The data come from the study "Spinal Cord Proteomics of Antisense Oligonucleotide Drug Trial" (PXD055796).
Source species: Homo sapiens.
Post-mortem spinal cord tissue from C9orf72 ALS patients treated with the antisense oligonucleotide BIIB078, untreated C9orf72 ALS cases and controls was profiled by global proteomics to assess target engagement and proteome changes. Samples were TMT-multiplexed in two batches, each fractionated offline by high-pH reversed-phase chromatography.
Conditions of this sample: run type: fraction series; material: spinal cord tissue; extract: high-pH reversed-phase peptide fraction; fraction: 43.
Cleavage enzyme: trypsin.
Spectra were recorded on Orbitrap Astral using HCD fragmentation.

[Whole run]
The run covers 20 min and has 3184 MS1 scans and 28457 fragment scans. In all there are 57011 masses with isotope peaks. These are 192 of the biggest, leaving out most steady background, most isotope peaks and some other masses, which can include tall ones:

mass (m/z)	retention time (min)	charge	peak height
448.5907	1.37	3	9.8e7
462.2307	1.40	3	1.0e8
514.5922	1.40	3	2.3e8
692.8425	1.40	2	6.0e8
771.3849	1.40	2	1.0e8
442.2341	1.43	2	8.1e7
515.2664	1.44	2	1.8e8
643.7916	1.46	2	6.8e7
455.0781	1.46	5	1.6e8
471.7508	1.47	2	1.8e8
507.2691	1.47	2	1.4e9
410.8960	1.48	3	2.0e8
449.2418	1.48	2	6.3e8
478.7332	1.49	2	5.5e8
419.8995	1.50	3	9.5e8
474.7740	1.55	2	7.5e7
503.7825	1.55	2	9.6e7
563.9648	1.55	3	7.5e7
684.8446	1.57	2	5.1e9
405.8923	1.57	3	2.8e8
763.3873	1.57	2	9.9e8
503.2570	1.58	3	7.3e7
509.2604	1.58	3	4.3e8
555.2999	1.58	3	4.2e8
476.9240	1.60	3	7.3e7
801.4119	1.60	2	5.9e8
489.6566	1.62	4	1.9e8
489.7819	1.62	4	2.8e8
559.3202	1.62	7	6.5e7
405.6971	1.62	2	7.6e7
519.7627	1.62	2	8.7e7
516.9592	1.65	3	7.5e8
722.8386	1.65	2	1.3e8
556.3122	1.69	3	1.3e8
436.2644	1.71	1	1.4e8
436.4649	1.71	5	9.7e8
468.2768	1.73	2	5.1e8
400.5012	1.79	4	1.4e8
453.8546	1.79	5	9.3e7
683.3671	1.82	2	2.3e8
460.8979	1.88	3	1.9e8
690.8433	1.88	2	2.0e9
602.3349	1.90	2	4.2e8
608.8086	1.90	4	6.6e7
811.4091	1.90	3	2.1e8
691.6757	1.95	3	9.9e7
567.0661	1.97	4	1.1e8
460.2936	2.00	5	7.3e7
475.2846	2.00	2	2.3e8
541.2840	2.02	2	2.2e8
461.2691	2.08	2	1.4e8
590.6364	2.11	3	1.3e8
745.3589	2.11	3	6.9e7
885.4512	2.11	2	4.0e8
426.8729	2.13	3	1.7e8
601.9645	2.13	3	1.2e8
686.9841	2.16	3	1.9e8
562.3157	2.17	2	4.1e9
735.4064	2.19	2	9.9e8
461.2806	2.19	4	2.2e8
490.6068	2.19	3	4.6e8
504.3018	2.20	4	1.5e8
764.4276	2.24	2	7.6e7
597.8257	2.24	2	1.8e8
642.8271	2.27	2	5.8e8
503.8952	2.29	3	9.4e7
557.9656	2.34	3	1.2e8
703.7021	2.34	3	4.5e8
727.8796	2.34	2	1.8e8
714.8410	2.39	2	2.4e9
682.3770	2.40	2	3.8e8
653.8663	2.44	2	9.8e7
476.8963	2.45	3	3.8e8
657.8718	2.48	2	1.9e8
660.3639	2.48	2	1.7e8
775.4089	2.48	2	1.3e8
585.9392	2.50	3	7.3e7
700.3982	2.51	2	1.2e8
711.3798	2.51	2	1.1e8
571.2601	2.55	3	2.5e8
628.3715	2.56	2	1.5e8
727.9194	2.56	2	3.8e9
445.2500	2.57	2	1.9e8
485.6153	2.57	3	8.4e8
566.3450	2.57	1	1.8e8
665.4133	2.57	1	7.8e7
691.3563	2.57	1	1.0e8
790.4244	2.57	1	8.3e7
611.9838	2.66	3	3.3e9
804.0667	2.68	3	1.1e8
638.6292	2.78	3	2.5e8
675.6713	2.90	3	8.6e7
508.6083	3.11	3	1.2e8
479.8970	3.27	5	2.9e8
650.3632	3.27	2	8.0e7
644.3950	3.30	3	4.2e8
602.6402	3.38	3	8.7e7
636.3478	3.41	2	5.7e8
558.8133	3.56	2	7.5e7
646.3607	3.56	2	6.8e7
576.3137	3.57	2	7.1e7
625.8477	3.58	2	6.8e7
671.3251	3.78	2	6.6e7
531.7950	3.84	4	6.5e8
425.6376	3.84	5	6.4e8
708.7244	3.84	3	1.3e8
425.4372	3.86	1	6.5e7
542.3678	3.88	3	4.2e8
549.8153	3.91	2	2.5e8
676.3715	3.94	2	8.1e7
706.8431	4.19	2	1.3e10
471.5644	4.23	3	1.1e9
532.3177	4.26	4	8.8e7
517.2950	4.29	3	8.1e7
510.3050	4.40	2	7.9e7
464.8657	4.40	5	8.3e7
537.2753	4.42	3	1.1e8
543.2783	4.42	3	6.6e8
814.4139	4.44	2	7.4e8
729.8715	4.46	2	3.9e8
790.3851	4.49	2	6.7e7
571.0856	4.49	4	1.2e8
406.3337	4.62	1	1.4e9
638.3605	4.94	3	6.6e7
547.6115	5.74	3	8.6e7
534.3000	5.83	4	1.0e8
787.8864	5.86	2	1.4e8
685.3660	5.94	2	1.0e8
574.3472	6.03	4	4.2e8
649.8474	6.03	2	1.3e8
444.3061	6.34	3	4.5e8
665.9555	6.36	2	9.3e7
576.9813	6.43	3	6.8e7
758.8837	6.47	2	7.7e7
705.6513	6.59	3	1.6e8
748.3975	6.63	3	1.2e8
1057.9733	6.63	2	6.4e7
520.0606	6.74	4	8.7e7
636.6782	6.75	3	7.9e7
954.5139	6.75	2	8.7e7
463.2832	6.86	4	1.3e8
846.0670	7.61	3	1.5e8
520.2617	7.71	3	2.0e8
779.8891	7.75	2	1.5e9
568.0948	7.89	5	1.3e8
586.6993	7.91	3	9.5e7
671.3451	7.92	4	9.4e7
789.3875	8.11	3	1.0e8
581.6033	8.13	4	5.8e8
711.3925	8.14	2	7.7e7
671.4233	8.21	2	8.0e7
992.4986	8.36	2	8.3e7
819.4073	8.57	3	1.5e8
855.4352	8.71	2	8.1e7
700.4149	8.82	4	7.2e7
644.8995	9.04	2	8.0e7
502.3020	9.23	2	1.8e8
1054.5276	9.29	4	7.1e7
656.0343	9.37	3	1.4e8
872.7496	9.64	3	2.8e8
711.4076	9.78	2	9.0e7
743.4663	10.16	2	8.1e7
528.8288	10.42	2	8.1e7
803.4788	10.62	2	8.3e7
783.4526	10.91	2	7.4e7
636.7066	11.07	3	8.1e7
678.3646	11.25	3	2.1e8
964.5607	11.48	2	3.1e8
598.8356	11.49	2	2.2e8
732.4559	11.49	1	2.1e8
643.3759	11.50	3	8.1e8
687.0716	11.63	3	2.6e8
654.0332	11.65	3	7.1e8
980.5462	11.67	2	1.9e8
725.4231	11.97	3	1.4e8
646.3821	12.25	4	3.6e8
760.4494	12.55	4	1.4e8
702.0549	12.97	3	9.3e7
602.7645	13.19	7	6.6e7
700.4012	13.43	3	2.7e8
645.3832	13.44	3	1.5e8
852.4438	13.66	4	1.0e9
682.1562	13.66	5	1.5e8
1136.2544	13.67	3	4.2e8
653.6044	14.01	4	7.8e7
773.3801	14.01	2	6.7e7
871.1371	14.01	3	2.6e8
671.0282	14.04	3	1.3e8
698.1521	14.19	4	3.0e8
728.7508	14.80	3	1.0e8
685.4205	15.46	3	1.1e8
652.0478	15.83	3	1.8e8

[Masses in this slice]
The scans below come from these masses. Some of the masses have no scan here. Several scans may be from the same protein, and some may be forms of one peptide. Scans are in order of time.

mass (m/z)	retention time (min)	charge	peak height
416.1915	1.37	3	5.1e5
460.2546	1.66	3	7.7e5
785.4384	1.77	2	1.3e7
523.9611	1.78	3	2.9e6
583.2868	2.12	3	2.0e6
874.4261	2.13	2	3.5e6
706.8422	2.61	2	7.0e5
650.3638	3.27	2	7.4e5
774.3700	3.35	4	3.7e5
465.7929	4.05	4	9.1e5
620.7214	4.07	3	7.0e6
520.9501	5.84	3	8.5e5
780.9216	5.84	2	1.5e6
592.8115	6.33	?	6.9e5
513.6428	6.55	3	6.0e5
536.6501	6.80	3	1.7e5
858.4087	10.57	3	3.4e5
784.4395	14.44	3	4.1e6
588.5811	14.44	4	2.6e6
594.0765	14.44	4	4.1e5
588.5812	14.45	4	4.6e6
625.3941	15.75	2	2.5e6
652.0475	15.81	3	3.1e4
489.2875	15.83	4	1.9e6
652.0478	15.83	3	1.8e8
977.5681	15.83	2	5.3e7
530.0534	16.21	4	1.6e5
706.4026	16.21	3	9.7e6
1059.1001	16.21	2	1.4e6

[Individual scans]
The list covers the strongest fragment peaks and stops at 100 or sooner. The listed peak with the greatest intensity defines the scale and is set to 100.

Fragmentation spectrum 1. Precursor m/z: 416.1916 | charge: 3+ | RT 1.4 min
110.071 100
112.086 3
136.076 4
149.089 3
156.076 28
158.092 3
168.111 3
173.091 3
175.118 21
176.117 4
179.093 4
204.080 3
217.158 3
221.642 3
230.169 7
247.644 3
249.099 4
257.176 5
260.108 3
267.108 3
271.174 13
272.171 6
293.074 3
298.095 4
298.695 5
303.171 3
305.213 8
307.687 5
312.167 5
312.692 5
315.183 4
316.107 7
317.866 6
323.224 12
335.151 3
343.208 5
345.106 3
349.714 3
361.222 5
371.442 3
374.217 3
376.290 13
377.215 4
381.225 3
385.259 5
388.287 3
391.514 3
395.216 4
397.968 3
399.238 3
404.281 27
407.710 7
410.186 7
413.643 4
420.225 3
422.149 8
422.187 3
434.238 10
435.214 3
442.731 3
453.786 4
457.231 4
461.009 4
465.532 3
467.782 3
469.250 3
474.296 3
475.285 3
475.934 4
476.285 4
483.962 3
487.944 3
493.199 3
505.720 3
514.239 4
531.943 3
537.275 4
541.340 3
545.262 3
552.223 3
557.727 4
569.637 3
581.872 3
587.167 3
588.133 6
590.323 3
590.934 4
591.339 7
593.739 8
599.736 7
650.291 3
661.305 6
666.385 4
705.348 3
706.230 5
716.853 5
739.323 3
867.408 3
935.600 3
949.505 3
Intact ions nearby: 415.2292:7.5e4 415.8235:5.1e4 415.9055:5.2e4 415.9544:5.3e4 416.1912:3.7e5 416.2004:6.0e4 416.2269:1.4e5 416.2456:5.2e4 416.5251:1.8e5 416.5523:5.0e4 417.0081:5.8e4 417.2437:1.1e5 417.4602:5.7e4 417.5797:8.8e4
Leading candidate: [TMTpro]-VHTEC[Carbamidomethyl]C[Carbamidomethyl]H
Conf.: moderate
Also possible: -
From: Albumin (ALB, P02768), if the peptide is right
Peak annotations: 110.07 -> imm. H, 156.08 -> y1, 271.17 -> b2 2+, 298.10 -> y2-H2O, 305.21 -> tag ion, 312.69 -> b3-H2O 2+, 316.11 -> y2, 376.29 -> a1, 377.22 -> b4-H2O 2+, 404.28 -> b1, 410.19 -> prec-H2O 3+, 422.15 -> y6 2+, 457.23 -> b5-H2O 2+, 541.34 -> b2, 587.17 -> y4-H2O, 706.23 -> y5

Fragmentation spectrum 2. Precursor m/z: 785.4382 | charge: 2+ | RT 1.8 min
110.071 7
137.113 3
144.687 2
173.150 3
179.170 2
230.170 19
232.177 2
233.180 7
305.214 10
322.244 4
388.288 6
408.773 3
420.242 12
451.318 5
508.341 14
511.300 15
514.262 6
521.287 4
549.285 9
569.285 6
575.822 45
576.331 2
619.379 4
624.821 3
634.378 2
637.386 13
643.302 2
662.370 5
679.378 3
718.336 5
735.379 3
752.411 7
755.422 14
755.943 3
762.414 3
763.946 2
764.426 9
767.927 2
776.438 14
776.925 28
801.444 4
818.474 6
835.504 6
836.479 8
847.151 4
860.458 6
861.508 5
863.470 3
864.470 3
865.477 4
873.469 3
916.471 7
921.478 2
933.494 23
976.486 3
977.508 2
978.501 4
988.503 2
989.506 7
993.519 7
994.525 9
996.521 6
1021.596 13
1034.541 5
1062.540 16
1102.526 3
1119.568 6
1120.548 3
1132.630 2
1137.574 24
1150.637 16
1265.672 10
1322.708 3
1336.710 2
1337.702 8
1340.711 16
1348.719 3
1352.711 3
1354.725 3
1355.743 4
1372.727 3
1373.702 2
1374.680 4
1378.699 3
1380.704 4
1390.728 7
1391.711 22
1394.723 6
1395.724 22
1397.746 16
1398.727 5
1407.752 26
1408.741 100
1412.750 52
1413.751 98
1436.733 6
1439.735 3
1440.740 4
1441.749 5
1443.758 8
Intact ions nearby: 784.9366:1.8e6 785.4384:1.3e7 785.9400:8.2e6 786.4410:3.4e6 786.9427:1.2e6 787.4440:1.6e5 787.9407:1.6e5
Leading candidate: [TMTpro]-DELRDEGK[TMTpro]
Conf.: very strong
Also possible: -
From: Albumin (ALB, P02768)
Peak annotations: 305.21 -> tag ion, 420.24 -> b1, 451.32 -> y1, 508.34 -> y2, 511.30 -> y6 2+, 514.26 -> internal-ELRD, 521.29 -> a2, 549.29 -> b2, 575.82 -> y7 2+, 619.38 -> y3-H2O, 634.38 -> a3, 637.39 -> y3, 662.37 -> b3, 735.38 -> y4-NH3, 752.41 -> y4, 776.44 -> prec-H2O 2+, 776.93 -> prec-NH3 2+, 801.44 -> b4-NH3, 818.47 -> b4, 916.47 -> b5-NH3, 933.49 -> b5, 1021.60 -> y6, 1034.54 -> a6, 1062.54 -> b6, 1102.53 -> b7-NH3, 1119.57 -> b7, 1132.63 -> y7-H2O, 1150.64 -> y7

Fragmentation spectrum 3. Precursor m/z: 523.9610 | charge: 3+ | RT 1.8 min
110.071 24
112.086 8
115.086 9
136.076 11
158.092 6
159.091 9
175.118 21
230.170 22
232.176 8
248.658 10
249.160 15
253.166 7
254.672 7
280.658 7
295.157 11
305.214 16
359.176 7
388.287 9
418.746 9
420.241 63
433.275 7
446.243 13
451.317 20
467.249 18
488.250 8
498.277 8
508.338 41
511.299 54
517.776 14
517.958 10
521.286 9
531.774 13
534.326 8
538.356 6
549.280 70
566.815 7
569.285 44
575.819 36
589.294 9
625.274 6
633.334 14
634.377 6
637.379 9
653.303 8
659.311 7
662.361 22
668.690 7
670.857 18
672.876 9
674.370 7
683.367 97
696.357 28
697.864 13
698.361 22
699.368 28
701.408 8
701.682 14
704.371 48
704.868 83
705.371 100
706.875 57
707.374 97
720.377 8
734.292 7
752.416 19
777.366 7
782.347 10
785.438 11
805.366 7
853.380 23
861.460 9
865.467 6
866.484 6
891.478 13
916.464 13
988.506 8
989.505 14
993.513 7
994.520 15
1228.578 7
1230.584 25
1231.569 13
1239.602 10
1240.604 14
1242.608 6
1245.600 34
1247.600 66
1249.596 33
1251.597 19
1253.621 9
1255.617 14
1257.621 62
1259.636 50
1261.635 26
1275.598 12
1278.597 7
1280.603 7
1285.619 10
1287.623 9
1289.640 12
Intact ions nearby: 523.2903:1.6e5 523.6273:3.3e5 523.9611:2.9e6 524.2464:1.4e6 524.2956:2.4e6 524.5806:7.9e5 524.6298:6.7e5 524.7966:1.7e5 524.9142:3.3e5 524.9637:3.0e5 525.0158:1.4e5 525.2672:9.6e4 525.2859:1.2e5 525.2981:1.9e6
The same neutral mass as scan 2, at another charge and at about the same time. The peaks in common include that scan's b1, b2, b3, y1, y2, y3, y6 2+ and y7 2+.
Leading candidate: [TMTpro]-DELRDEGK[TMTpro]
Conf.: very strong
Also possible: -
From: Albumin (ALB, P02768)
Peak annotations: 112.09 -> imm. R-NH3, 254.67 -> y2 2+, 305.21 -> tag ion, 420.24 -> b1, 446.24 -> y5-NH3 2+, 451.32 -> y1, 467.25 -> b5 2+, 508.34 -> y2, 511.30 -> y6 2+, 517.96 -> prec-H2O 3+, 521.29 -> a2, 531.77 -> b6 2+, 549.28 -> b2, 566.82 -> y7-H2O 2+, 575.82 -> y7 2+, 637.38 -> y3, 662.36 -> b3, 785.44 -> prec 2+, 891.48 -> y5-NH3, 916.46 -> b5-NH3

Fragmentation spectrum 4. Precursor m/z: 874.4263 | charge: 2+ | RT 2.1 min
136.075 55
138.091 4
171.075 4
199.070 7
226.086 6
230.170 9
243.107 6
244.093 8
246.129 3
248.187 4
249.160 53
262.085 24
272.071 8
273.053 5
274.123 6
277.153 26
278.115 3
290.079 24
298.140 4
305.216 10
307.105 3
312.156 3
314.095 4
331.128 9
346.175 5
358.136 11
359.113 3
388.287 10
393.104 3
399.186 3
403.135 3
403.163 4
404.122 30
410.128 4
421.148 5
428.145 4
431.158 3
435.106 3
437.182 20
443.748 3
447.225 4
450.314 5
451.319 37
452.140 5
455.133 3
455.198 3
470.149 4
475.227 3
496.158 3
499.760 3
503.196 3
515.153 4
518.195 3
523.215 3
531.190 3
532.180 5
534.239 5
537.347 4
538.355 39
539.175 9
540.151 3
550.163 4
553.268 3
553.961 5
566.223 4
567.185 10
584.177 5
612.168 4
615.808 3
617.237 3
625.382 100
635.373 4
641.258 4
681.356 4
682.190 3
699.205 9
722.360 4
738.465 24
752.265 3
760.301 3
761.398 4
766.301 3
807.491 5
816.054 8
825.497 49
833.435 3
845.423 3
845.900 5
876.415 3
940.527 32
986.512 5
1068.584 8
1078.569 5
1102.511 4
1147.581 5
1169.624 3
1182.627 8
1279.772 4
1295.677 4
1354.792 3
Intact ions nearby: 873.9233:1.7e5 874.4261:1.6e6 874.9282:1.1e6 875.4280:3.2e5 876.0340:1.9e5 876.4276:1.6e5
Leading candidate: YIC[Carbamidomethyl]ENQDSISSK[TMTpro]
Conf.: very strong
Also possible: -
From: Albumin (ALB, P02768)
Peak annotations: 136.08 -> imm. Y, 243.11 -> internal-NQ, 244.09 -> internal-EN, 249.16 -> a2, 262.09 -> internal-C[Carbamidomethyl]E-CO, 272.07 -> internal-C[Carbamidomethyl]E-H2O, 274.12 -> internal-IC[Carbamidomethyl], 277.15 -> b2, 290.08 -> internal-C[Carbamidomethyl]E, 305.22 -> tag ion, 358.14 -> internal-NQD, 403.16 -> internal-IC[Carbamidomethyl]E, 404.12 -> internal-C[Carbamidomethyl]EN, 437.18 -> b3, 451.32 -> y1, 532.18 -> internal-C[Carbamidomethyl]ENQ, 538.36 -> y2, 566.22 -> b4, 625.38 -> y3, 738.47 -> y4, 807.49 -> y5-H2O, 825.50 -> y5, 940.53 -> y6, 1068.58 -> y7, 1182.63 -> y8

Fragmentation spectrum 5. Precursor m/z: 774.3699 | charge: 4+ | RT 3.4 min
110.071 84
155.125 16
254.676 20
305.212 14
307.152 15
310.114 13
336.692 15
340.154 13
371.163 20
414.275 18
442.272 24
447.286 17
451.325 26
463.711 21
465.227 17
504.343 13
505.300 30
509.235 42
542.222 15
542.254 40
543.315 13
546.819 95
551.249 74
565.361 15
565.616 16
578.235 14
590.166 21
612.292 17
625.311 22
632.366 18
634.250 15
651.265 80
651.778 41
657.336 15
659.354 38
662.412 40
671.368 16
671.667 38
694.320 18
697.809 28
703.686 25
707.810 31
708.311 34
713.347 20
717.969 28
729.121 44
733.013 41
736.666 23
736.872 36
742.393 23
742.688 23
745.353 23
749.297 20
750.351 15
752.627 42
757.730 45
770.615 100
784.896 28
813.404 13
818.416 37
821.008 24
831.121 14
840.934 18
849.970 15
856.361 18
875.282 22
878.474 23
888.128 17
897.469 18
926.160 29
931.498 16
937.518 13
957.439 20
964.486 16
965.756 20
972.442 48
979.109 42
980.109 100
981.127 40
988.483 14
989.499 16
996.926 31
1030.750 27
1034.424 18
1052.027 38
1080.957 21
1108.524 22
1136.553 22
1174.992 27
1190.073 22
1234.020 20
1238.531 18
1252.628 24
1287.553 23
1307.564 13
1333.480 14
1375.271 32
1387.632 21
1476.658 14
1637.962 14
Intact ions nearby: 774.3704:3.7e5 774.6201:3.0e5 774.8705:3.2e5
Leading candidate: [TMTpro]-HTEC[Carbamidomethyl]C[Carbamidomethyl]HGDLLEC[Carbamidomethyl]ADDRADLAK[TMTpro]
Conf.: moderate
Also possible: -
From: Albumin (ALB, P02768), if the peptide is right
Peak annotations: 110.07 -> imm. H, 305.21 -> tag ion, 414.28 -> a1, 442.27 -> b1, 451.33 -> y1, 504.34 -> y2-H2O, 543.32 -> b2, 546.82 -> y7 2+, 651.27 -> b8 2+, 707.81 -> b9 2+, 708.31 -> b9 2+ M+1, 840.93 -> y12 2+, 897.47 -> y13 2+, 1052.03 -> y16 2+

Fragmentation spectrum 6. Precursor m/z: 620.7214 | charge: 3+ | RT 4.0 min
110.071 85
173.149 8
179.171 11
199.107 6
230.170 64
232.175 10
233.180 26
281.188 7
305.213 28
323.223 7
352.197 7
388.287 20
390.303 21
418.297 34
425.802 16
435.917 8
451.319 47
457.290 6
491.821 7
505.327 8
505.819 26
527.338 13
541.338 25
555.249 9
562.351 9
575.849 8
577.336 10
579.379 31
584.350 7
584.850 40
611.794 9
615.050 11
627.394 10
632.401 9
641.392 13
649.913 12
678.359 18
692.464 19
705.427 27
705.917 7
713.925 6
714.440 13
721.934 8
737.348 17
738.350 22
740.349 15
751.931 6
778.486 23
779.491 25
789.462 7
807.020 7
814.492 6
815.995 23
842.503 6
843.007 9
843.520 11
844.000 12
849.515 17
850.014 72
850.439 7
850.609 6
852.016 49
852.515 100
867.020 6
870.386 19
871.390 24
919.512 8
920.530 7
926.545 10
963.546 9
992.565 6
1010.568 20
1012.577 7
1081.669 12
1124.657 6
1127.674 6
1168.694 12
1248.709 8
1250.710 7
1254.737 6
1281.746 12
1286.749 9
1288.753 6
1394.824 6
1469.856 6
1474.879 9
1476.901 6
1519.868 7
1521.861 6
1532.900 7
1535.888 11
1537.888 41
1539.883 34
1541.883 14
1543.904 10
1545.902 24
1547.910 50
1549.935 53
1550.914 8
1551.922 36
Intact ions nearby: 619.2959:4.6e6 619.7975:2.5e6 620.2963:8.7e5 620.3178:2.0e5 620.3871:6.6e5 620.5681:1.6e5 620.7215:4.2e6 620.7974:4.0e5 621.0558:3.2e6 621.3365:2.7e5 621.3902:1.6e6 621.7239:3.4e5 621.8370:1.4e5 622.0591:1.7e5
Leading candidate: [TMTpro]-LK[TMTpro]C[Carbamidomethyl]ASLQK[TMTpro]
Conf.: very strong
Also possible: -
From: Albumin (ALB, P02768)
Peak annotations: 305.21 -> tag ion, 390.30 -> a1, 418.30 -> b1, 425.80 -> b2 2+, 451.32 -> y1, 505.82 -> b3 2+, 541.34 -> b4 2+, 562.35 -> y2-NH3, 575.85 -> b5-H2O 2+, 579.38 -> y2, 584.85 -> b5 2+, 615.05 -> prec-NH3 3+, 632.40 -> b6-H2O 2+, 641.39 -> b6 2+, 692.46 -> y3, 705.43 -> b7 2+, 721.93 -> y7 2+, 779.49 -> y4, 850.61 -> b2, 992.57 -> y6-H2O, 1010.57 -> y6, 1081.67 -> b4, 1168.69 -> b5

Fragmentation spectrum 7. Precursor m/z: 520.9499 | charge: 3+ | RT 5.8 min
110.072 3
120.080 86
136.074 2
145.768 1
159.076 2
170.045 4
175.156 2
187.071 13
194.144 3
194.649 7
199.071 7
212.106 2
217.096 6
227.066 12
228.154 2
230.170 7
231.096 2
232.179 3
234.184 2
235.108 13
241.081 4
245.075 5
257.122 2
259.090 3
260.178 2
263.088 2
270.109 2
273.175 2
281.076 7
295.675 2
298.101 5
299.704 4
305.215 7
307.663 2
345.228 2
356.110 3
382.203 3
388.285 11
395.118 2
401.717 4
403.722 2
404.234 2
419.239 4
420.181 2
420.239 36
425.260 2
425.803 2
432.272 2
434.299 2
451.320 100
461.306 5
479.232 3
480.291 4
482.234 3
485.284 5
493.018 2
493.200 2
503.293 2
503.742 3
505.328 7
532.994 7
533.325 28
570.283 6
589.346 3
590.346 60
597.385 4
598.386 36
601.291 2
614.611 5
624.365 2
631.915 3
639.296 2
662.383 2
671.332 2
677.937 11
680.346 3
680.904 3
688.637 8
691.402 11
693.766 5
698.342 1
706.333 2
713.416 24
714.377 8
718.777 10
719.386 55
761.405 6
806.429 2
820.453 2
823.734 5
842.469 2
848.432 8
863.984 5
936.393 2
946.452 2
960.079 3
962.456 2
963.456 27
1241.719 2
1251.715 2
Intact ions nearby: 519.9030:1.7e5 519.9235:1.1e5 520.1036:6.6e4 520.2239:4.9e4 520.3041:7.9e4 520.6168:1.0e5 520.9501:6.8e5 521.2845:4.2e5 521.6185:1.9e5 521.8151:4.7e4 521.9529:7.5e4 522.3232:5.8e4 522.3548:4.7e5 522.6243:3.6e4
Leading candidate: [TMTpro]-DLGEEN[Deamidated]FK[TMTpro]
Conf.: very strong
Also possible: -
From: Albumin (ALB, P02768)
Peak annotations: 120.08 -> imm. F, 159.08 -> internal-GE-CO, 187.07 -> internal-GE, 227.07 -> internal-EN[Deamidated]-H2O, 231.10 -> internal-EE-CO, 241.08 -> internal-EE-H2O, 245.08 -> internal-EN[Deamidated], 259.09 -> internal-EE, 305.22 -> tag ion, 420.24 -> b1, 434.30 -> y1-NH3, 451.32 -> y1, 505.33 -> a2, 533.33 -> b2, 590.35 -> b3, 598.39 -> y2, 713.42 -> y3, 719.39 -> b4, 842.47 -> y4, 848.43 -> b5, 963.46 -> b6

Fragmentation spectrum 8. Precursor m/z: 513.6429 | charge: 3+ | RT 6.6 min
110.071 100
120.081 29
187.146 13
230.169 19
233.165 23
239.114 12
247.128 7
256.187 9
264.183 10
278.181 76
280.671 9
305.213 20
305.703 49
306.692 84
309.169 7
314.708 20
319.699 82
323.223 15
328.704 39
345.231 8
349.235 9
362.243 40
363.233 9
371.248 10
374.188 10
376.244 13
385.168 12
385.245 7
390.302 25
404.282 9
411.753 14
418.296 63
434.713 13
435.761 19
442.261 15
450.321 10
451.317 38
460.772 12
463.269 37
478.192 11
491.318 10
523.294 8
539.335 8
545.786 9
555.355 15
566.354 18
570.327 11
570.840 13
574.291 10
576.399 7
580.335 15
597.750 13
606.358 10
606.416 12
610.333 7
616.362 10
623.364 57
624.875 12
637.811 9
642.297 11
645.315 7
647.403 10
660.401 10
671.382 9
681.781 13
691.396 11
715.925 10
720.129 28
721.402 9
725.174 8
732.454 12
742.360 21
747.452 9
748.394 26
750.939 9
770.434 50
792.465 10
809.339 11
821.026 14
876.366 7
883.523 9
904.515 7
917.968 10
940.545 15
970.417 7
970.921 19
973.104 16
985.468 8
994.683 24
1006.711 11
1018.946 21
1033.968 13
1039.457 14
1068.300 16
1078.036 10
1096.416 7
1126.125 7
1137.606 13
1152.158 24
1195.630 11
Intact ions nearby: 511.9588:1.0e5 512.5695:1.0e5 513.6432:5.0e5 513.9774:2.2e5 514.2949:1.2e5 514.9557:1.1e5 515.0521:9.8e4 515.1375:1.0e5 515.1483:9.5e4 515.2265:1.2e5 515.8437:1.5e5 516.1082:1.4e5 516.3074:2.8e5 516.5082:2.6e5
Leading candidate: [TMTpro]-LHTLFGDK[TMTpro]
Conf.: very strong
Also possible: -
From: Albumin (ALB, P02768)
Peak annotations: 110.07 -> imm. H, 120.08 -> imm. F, 278.18 -> b2 2+, 305.21 -> tag ion, 319.70 -> b3-H2O 2+, 328.70 -> b3 2+, 376.24 -> b4-H2O 2+, 385.25 -> b4 2+, 390.30 -> a1, 418.30 -> b1, 442.26 -> y5 2+, 451.32 -> y1, 555.36 -> b2, 623.36 -> y3, 770.43 -> y4, 883.52 -> y5

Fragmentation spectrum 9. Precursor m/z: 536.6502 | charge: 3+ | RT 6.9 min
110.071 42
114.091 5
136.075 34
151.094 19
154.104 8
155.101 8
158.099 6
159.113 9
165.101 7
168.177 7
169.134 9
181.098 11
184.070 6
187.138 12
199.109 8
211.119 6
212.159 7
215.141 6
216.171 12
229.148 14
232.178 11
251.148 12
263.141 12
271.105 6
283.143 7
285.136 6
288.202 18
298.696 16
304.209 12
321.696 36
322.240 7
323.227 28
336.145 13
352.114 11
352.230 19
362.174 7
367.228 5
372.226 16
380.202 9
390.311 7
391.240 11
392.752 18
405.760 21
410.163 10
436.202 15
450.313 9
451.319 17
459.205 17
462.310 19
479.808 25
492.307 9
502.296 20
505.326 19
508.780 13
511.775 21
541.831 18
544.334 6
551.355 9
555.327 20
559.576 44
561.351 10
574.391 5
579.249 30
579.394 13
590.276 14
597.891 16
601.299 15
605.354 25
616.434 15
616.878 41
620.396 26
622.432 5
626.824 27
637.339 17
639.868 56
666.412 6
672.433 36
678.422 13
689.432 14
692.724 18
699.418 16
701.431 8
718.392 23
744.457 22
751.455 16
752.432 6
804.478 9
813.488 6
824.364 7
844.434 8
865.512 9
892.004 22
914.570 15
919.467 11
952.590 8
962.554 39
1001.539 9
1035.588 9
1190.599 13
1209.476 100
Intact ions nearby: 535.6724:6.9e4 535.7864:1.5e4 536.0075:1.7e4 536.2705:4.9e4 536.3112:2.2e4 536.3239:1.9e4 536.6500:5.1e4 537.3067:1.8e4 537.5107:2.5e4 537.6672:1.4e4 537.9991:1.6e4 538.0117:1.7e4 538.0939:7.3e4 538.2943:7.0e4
Leading candidate: [TMTpro]-SLHTLFGD[Dehydrated]K[TMTpro]
Conf.: weak
Also possible: -
From: Albumin (ALB, P02768), if the peptide is right
Peak annotations: 110.07 -> imm. H, 321.70 -> b3 2+, 372.23 -> b4 2+, 451.32 -> y1, 502.30 -> b6 2+, 505.33 -> b2, 605.35 -> y3, 752.43 -> y4, 865.51 -> y5

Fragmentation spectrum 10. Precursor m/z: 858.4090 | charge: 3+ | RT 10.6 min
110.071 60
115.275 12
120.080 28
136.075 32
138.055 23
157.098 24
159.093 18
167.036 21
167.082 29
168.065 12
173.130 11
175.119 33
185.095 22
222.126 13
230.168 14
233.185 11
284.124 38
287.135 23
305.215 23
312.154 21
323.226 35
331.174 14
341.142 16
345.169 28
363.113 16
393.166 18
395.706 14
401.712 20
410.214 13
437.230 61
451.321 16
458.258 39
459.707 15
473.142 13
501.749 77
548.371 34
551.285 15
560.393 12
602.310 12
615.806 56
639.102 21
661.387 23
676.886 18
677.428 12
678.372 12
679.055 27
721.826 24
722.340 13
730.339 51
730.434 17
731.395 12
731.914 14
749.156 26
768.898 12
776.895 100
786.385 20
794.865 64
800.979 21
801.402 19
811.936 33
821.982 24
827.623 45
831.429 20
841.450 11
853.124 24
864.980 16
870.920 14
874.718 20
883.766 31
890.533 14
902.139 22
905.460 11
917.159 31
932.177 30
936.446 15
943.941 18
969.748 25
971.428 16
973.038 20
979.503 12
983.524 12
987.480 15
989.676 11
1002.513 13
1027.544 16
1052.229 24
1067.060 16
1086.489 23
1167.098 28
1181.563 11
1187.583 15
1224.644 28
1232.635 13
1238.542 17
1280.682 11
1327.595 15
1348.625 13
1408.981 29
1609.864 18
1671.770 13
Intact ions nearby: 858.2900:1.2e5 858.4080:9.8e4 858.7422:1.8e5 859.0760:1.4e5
Leading candidate: [TMTpro]-SHC[Carbamidomethyl]IAEVENDEMPADLPSLAA
Conf.: strong
Also possible: -
From: Albumin (ALB, P02768)
Peak annotations: 110.07 -> imm. H, 284.12 -> internal-PAD, 305.22 -> tag ion, 345.17 -> b3 2+, 401.71 -> b4 2+, 437.23 -> b5 2+, 458.26 -> y5, 501.75 -> b6 2+, 551.29 -> b7 2+, 615.81 -> b8 2+, 721.83 -> b10-NH3 2+, 730.34 -> b10 2+, 794.87 -> b11 2+

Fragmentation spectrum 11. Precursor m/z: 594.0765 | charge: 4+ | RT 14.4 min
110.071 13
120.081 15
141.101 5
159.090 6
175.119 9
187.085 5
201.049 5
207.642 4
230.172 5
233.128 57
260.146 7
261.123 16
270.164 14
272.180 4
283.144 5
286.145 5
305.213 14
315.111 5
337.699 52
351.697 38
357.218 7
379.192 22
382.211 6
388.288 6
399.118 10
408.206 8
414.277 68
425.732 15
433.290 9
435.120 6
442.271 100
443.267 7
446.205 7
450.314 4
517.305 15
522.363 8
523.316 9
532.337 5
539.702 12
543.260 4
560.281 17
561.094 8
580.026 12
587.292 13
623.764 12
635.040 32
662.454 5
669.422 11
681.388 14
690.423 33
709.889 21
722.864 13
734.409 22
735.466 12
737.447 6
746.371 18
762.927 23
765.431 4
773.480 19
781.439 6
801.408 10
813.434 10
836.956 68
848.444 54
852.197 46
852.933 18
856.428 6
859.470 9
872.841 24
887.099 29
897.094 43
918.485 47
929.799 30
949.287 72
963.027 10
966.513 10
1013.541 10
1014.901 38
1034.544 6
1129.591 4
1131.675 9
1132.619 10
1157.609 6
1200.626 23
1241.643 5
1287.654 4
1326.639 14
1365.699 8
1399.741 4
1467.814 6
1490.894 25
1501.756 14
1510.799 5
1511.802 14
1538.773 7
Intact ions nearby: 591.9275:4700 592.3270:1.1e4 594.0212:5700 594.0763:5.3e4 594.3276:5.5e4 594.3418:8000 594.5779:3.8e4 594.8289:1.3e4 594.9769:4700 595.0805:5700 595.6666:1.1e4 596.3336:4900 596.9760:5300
Leading candidate: [TMTpro]-HPYFYAPELLFFAK[TMTpro] with a sodium ion in place of a proton (+21.982 Da); the site is not settled
Conf.: strong
Also possible: -
From: Albumin (ALB, P02768)
Peak annotations: 110.07 -> imm. H, 120.08 -> imm. F, 270.16 -> b2 2+, 305.21 -> tag ion, 351.70 -> b3 2+, 414.28 -> a1, 442.27 -> b1, 522.36 -> y2, 669.42 -> y3, 681.39 -> y9 2+, 722.86 -> b9 2+, 762.93 -> y10 2+, 852.93 -> b11 2+, 966.51 -> y13 2+

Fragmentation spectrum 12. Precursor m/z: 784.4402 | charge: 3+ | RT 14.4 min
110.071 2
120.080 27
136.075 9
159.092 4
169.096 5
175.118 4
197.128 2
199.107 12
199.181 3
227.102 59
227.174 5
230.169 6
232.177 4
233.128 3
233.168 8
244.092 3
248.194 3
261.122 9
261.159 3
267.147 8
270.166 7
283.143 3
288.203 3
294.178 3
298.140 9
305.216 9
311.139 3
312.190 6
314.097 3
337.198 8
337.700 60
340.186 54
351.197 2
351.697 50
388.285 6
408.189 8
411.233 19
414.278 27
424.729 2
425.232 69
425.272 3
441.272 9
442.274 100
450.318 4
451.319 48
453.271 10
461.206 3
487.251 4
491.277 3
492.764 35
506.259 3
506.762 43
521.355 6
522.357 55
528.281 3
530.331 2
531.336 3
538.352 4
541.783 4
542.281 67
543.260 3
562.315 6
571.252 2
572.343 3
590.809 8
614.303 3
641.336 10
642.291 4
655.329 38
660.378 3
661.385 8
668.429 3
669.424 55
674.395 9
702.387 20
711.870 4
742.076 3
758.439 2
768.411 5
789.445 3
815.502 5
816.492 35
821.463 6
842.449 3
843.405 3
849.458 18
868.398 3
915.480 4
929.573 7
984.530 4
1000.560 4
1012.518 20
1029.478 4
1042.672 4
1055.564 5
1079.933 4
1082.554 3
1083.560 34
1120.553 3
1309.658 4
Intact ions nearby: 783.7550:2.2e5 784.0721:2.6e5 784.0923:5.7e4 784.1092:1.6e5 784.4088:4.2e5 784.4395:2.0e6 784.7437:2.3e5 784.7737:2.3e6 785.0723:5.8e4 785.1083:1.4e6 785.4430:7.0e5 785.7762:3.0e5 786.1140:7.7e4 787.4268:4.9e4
Relative to scan 11, this peptide measures about 21.98 Da lighter. The peaks in common include that scan's b1, b2 2+, b3 2+, y2 and y3. Moved by the same mass, divided by the ion's charge: scan 11's b9 2+ to 711.87.
Leading candidate: [TMTpro]-HPYFYAPELLFFAK[TMTpro]
Conf.: very strong
Also possible: -
From: Albumin (ALB, P02768)
Peak annotations: 110.07 -> imm. H, 120.08 -> imm. F, 136.08 -> imm. Y, 169.10 -> internal-AP, 199.11 -> internal-PE-CO, 199.18 -> internal-LL-CO, 227.10 -> internal-PE, 227.17 -> internal-LL, 233.13 -> internal-PY-CO, 261.12 -> internal-PY, 261.16 -> b2-H2O 2+, 270.17 -> b2 2+, 283.14 -> internal-YF-CO, 298.14 -> internal-APE, 305.22 -> tag ion, 311.14 -> internal-YF, 340.19 -> internal-PEL, 351.70 -> b3 2+, 408.19 -> internal-PYF, 414.28 -> a1, 425.23 -> b4 2+, 442.27 -> b1, 451.32 -> y1, 453.27 -> internal-PELL, 506.76 -> b5 2+, 522.36 -> y2, 542.28 -> b6 2+, 571.25 -> internal-PYFY, 590.81 -> b7 2+, 642.29 -> internal-PYFYA, 655.33 -> b8 2+, 669.42 -> y3, 674.40 -> a3, 702.39 -> b3, 711.87 -> b9 2+, 768.41 -> b10 2+, 816.49 -> y4, 821.46 -> a4, 849.46 -> b4, 915.48 -> b12 2+, 929.57 -> y5, 984.53 -> a5, 1012.52 -> b5, 1055.56 -> a6, 1083.56 -> b6, 1309.66 -> b8

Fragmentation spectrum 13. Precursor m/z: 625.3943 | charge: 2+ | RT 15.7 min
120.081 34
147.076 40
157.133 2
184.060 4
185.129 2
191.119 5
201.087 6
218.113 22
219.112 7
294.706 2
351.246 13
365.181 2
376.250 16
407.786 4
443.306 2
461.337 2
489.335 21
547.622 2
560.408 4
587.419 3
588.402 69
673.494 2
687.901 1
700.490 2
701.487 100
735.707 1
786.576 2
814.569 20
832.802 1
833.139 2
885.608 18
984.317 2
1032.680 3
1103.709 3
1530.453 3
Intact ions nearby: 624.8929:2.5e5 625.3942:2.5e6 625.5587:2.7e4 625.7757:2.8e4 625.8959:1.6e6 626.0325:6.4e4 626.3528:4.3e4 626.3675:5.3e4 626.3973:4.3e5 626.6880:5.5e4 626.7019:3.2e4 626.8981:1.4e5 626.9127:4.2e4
Leading candidate: [TMTpro]-ALVLIAFAQ
Conf.: very strong
Also possible: -
From: Albumin (ALB, P02768)
Peak annotations: 120.08 -> imm. F, 147.08 -> y1, 157.13 -> internal-IA-CO, 185.13 -> internal-IA, 191.12 -> internal-AF-CO, 201.09 -> y2-NH3, 218.11 -> y2, 219.11 -> internal-AF, 365.18 -> y3, 376.25 -> b1, 461.34 -> a2, 489.34 -> b2, 560.41 -> a3, 588.40 -> b3, 673.49 -> a4, 701.49 -> b4, 786.58 -> a5, 814.57 -> b5, 885.61 -> b6, 1032.68 -> b7, 1103.71 -> b8

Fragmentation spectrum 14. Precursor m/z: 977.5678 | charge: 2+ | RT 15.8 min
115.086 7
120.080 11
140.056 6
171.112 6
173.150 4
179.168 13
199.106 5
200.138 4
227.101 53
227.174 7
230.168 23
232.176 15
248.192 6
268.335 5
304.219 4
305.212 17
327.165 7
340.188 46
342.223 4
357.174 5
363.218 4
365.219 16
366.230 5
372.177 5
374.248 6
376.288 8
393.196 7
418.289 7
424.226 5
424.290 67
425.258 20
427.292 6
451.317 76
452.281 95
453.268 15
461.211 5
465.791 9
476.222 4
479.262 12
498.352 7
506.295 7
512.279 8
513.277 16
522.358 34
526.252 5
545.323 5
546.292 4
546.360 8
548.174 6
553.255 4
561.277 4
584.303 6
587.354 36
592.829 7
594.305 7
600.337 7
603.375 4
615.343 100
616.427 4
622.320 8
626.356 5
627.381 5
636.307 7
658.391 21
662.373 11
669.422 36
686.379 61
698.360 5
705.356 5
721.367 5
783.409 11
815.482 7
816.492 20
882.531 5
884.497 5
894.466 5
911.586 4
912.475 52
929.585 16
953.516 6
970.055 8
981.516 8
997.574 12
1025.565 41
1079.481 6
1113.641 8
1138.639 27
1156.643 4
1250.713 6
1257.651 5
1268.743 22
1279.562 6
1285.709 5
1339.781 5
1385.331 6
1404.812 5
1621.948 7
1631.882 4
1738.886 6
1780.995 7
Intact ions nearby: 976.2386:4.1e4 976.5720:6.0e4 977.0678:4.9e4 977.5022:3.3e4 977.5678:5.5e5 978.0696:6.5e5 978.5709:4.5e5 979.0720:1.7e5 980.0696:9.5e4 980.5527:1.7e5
Compared with scan 12, this peptide measures about 397.18 Da lighter. Recurring here: scan 12's y1, y2, y3 and y4. Moved by the same mass: that scan's b4 to 452.28 (b1 here), b5 to 615.34 (b2 here), b6 to 686.38 (b3 here), b8 to 912.48 (b5 here).
Leading candidate: [TMTpro]-FYAPELLFFAK[TMTpro]
Conf.: very strong
Also possible: -
From: Albumin (ALB, P02768)
Peak annotations: 120.08 -> imm. F, 199.11 -> internal-PE-CO, 227.10 -> internal-PE, 227.17 -> internal-LL, 305.21 -> tag ion, 340.19 -> internal-PEL, 424.29 -> a1, 451.32 -> y1, 452.28 -> b1, 453.27 -> internal-PELL, 479.26 -> internal-LFFA, 522.36 -> y2, 587.35 -> a2, 600.34 -> internal-PELLF, 615.34 -> b2, 658.39 -> a3, 669.42 -> y3, 686.38 -> b3, 816.49 -> y4, 894.47 -> b5-H2O, 912.48 -> b5, 1025.57 -> b6, 1138.64 -> b7, 1268.74 -> y8, 1285.71 -> b8, 1339.78 -> y9

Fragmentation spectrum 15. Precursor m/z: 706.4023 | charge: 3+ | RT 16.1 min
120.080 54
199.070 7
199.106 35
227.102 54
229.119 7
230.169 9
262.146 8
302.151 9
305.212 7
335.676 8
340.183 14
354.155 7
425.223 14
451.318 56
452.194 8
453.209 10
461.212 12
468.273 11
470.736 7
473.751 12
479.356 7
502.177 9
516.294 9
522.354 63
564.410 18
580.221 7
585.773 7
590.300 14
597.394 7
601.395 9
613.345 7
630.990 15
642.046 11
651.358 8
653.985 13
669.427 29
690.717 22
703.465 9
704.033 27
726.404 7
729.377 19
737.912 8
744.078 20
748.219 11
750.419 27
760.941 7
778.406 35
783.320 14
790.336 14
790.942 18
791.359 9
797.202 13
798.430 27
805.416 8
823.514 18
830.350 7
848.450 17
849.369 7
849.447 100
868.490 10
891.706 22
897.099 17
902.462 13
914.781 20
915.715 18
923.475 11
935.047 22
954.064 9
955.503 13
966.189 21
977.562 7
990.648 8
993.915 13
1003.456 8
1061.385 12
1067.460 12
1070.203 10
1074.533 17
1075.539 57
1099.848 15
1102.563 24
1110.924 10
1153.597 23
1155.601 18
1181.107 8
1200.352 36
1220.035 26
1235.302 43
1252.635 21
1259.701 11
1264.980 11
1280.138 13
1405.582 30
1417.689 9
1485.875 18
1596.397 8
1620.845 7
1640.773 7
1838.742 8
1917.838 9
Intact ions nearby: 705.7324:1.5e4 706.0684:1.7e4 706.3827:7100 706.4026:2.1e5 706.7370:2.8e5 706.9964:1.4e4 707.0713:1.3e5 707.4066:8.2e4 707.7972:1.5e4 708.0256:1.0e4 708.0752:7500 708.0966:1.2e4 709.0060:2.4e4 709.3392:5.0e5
Compared with scan 14, the neutral mass is about 163.06 Da heavier. The peaks in common include scan 14's y1, y2 and y3. Moved by the same mass: that scan's b2 to 778.41 (b3 here), b3 to 849.45 (b4 here), b5 to 1075.54 (b6 here).
Leading candidate: [TMTpro]-YFYAPELLFFAK[TMTpro]
Conf.: very strong
Also possible: -
From: Albumin (ALB, P02768)
Peak annotations: 120.08 -> imm. F, 305.21 -> tag ion, 340.18 -> internal-PEL, 451.32 -> y1, 468.27 -> b1, 522.35 -> y2, 669.43 -> y3, 750.42 -> a3, 778.41 -> b3, 849.45 -> b4, 1075.54 -> b6

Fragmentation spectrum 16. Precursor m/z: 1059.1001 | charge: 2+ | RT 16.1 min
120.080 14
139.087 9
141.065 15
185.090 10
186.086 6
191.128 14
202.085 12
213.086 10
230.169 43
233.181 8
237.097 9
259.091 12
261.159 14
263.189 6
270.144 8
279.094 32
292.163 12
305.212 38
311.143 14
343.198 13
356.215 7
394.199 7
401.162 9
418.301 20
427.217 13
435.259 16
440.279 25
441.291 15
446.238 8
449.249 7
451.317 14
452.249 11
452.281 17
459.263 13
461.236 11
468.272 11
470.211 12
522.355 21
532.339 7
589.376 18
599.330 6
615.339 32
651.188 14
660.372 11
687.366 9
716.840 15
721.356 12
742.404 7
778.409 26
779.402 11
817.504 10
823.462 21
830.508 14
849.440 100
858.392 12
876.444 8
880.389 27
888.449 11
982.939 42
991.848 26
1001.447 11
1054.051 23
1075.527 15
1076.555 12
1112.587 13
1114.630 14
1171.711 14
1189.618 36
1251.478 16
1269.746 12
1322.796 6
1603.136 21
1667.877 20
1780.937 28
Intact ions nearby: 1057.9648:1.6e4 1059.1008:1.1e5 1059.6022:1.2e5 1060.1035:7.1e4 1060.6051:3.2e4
Same neutral mass as scan 15, in a different charge state and at about the same time. The peaks in common include that scan's b1, b3, b4, b6, y1 and y2.
Leading candidate: [TMTpro]-YFYAPELLFFAK[TMTpro]
Conf.: very strong
Also possible: -
From: Albumin (ALB, P02768)
Peak annotations: 120.08 -> imm. F, 305.21 -> tag ion, 356.22 -> internal-ELL, 440.28 -> a1, 451.32 -> y1, 468.27 -> b1, 522.36 -> y2, 615.34 -> b2, 778.41 -> b3, 849.44 -> b4, 1075.53 -> b6, 1171.71 -> y7

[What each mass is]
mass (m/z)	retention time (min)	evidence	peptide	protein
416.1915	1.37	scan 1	[TMTpro]-VHTEC[Carbamidomethyl]C[Carbamidomethyl]H (uncertain)	ALB, if the peptide is right
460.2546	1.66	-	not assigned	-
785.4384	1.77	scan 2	[TMTpro]-DELRDEGK[TMTpro]	ALB
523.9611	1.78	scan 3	[TMTpro]-DELRDEGK[TMTpro]	ALB
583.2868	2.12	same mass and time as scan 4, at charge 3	YIC[Carbamidomethyl]ENQDSISSK[TMTpro]	ALB
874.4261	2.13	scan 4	YIC[Carbamidomethyl]ENQDSISSK[TMTpro]	ALB
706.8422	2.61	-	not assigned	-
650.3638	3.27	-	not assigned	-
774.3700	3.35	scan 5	[TMTpro]-HTEC[Carbamidomethyl]C[Carbamidomethyl]HGDLLEC[Carbamidomethyl]ADDRADLAK[TMTpro] (uncertain)	ALB, if the peptide is right
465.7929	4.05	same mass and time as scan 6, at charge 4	[TMTpro]-LK[TMTpro]C[Carbamidomethyl]ASLQK[TMTpro]	ALB
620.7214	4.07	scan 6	[TMTpro]-LK[TMTpro]C[Carbamidomethyl]ASLQK[TMTpro]	ALB
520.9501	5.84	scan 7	[TMTpro]-DLGEEN[Deamidated]FK[TMTpro]	ALB
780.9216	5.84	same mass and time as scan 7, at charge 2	[TMTpro]-DLGEEN[Deamidated]FK[TMTpro]	ALB
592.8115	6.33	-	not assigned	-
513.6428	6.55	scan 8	[TMTpro]-LHTLFGDK[TMTpro]	ALB
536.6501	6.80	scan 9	[TMTpro]-SLHTLFGD[Dehydrated]K[TMTpro] (only a guess)	ALB, if the peptide is right
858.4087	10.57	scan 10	[TMTpro]-SHC[Carbamidomethyl]IAEVENDEMPADLPSLAA	ALB
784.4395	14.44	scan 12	[TMTpro]-HPYFYAPELLFFAK[TMTpro]	ALB
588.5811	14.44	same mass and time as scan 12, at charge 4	[TMTpro]-HPYFYAPELLFFAK[TMTpro]	ALB
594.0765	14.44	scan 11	[TMTpro]-HPYFYAPELLFFAK[TMTpro], carrying a sodium ion in place of a proton (+21.982 Da) at an undetermined site	ALB
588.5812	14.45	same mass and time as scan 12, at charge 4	[TMTpro]-HPYFYAPELLFFAK[TMTpro]	ALB
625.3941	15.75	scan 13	[TMTpro]-ALVLIAFAQ	ALB
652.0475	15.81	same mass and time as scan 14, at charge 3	[TMTpro]-FYAPELLFFAK[TMTpro]	ALB
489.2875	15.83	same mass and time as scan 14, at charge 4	[TMTpro]-FYAPELLFFAK[TMTpro]	ALB
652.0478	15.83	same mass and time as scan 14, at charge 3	[TMTpro]-FYAPELLFFAK[TMTpro]	ALB
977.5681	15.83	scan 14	[TMTpro]-FYAPELLFFAK[TMTpro]	ALB
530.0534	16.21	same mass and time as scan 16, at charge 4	[TMTpro]-YFYAPELLFFAK[TMTpro]	ALB
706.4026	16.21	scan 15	[TMTpro]-YFYAPELLFFAK[TMTpro]	ALB
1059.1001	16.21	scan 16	[TMTpro]-YFYAPELLFFAK[TMTpro]	ALB

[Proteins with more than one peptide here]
- Scans 2, 3, 4, 6, 7, 8, 10, 11, 12, 13, 14, 15 and 16: 10 peptides of Albumin (ALB, P02768). These scans cover residues 37-53, 90-97, 170-183, 207-214, 222-229, 287-298 and 311-331 of its 609 residues. Scans 1, 5 and 9 may belong here too.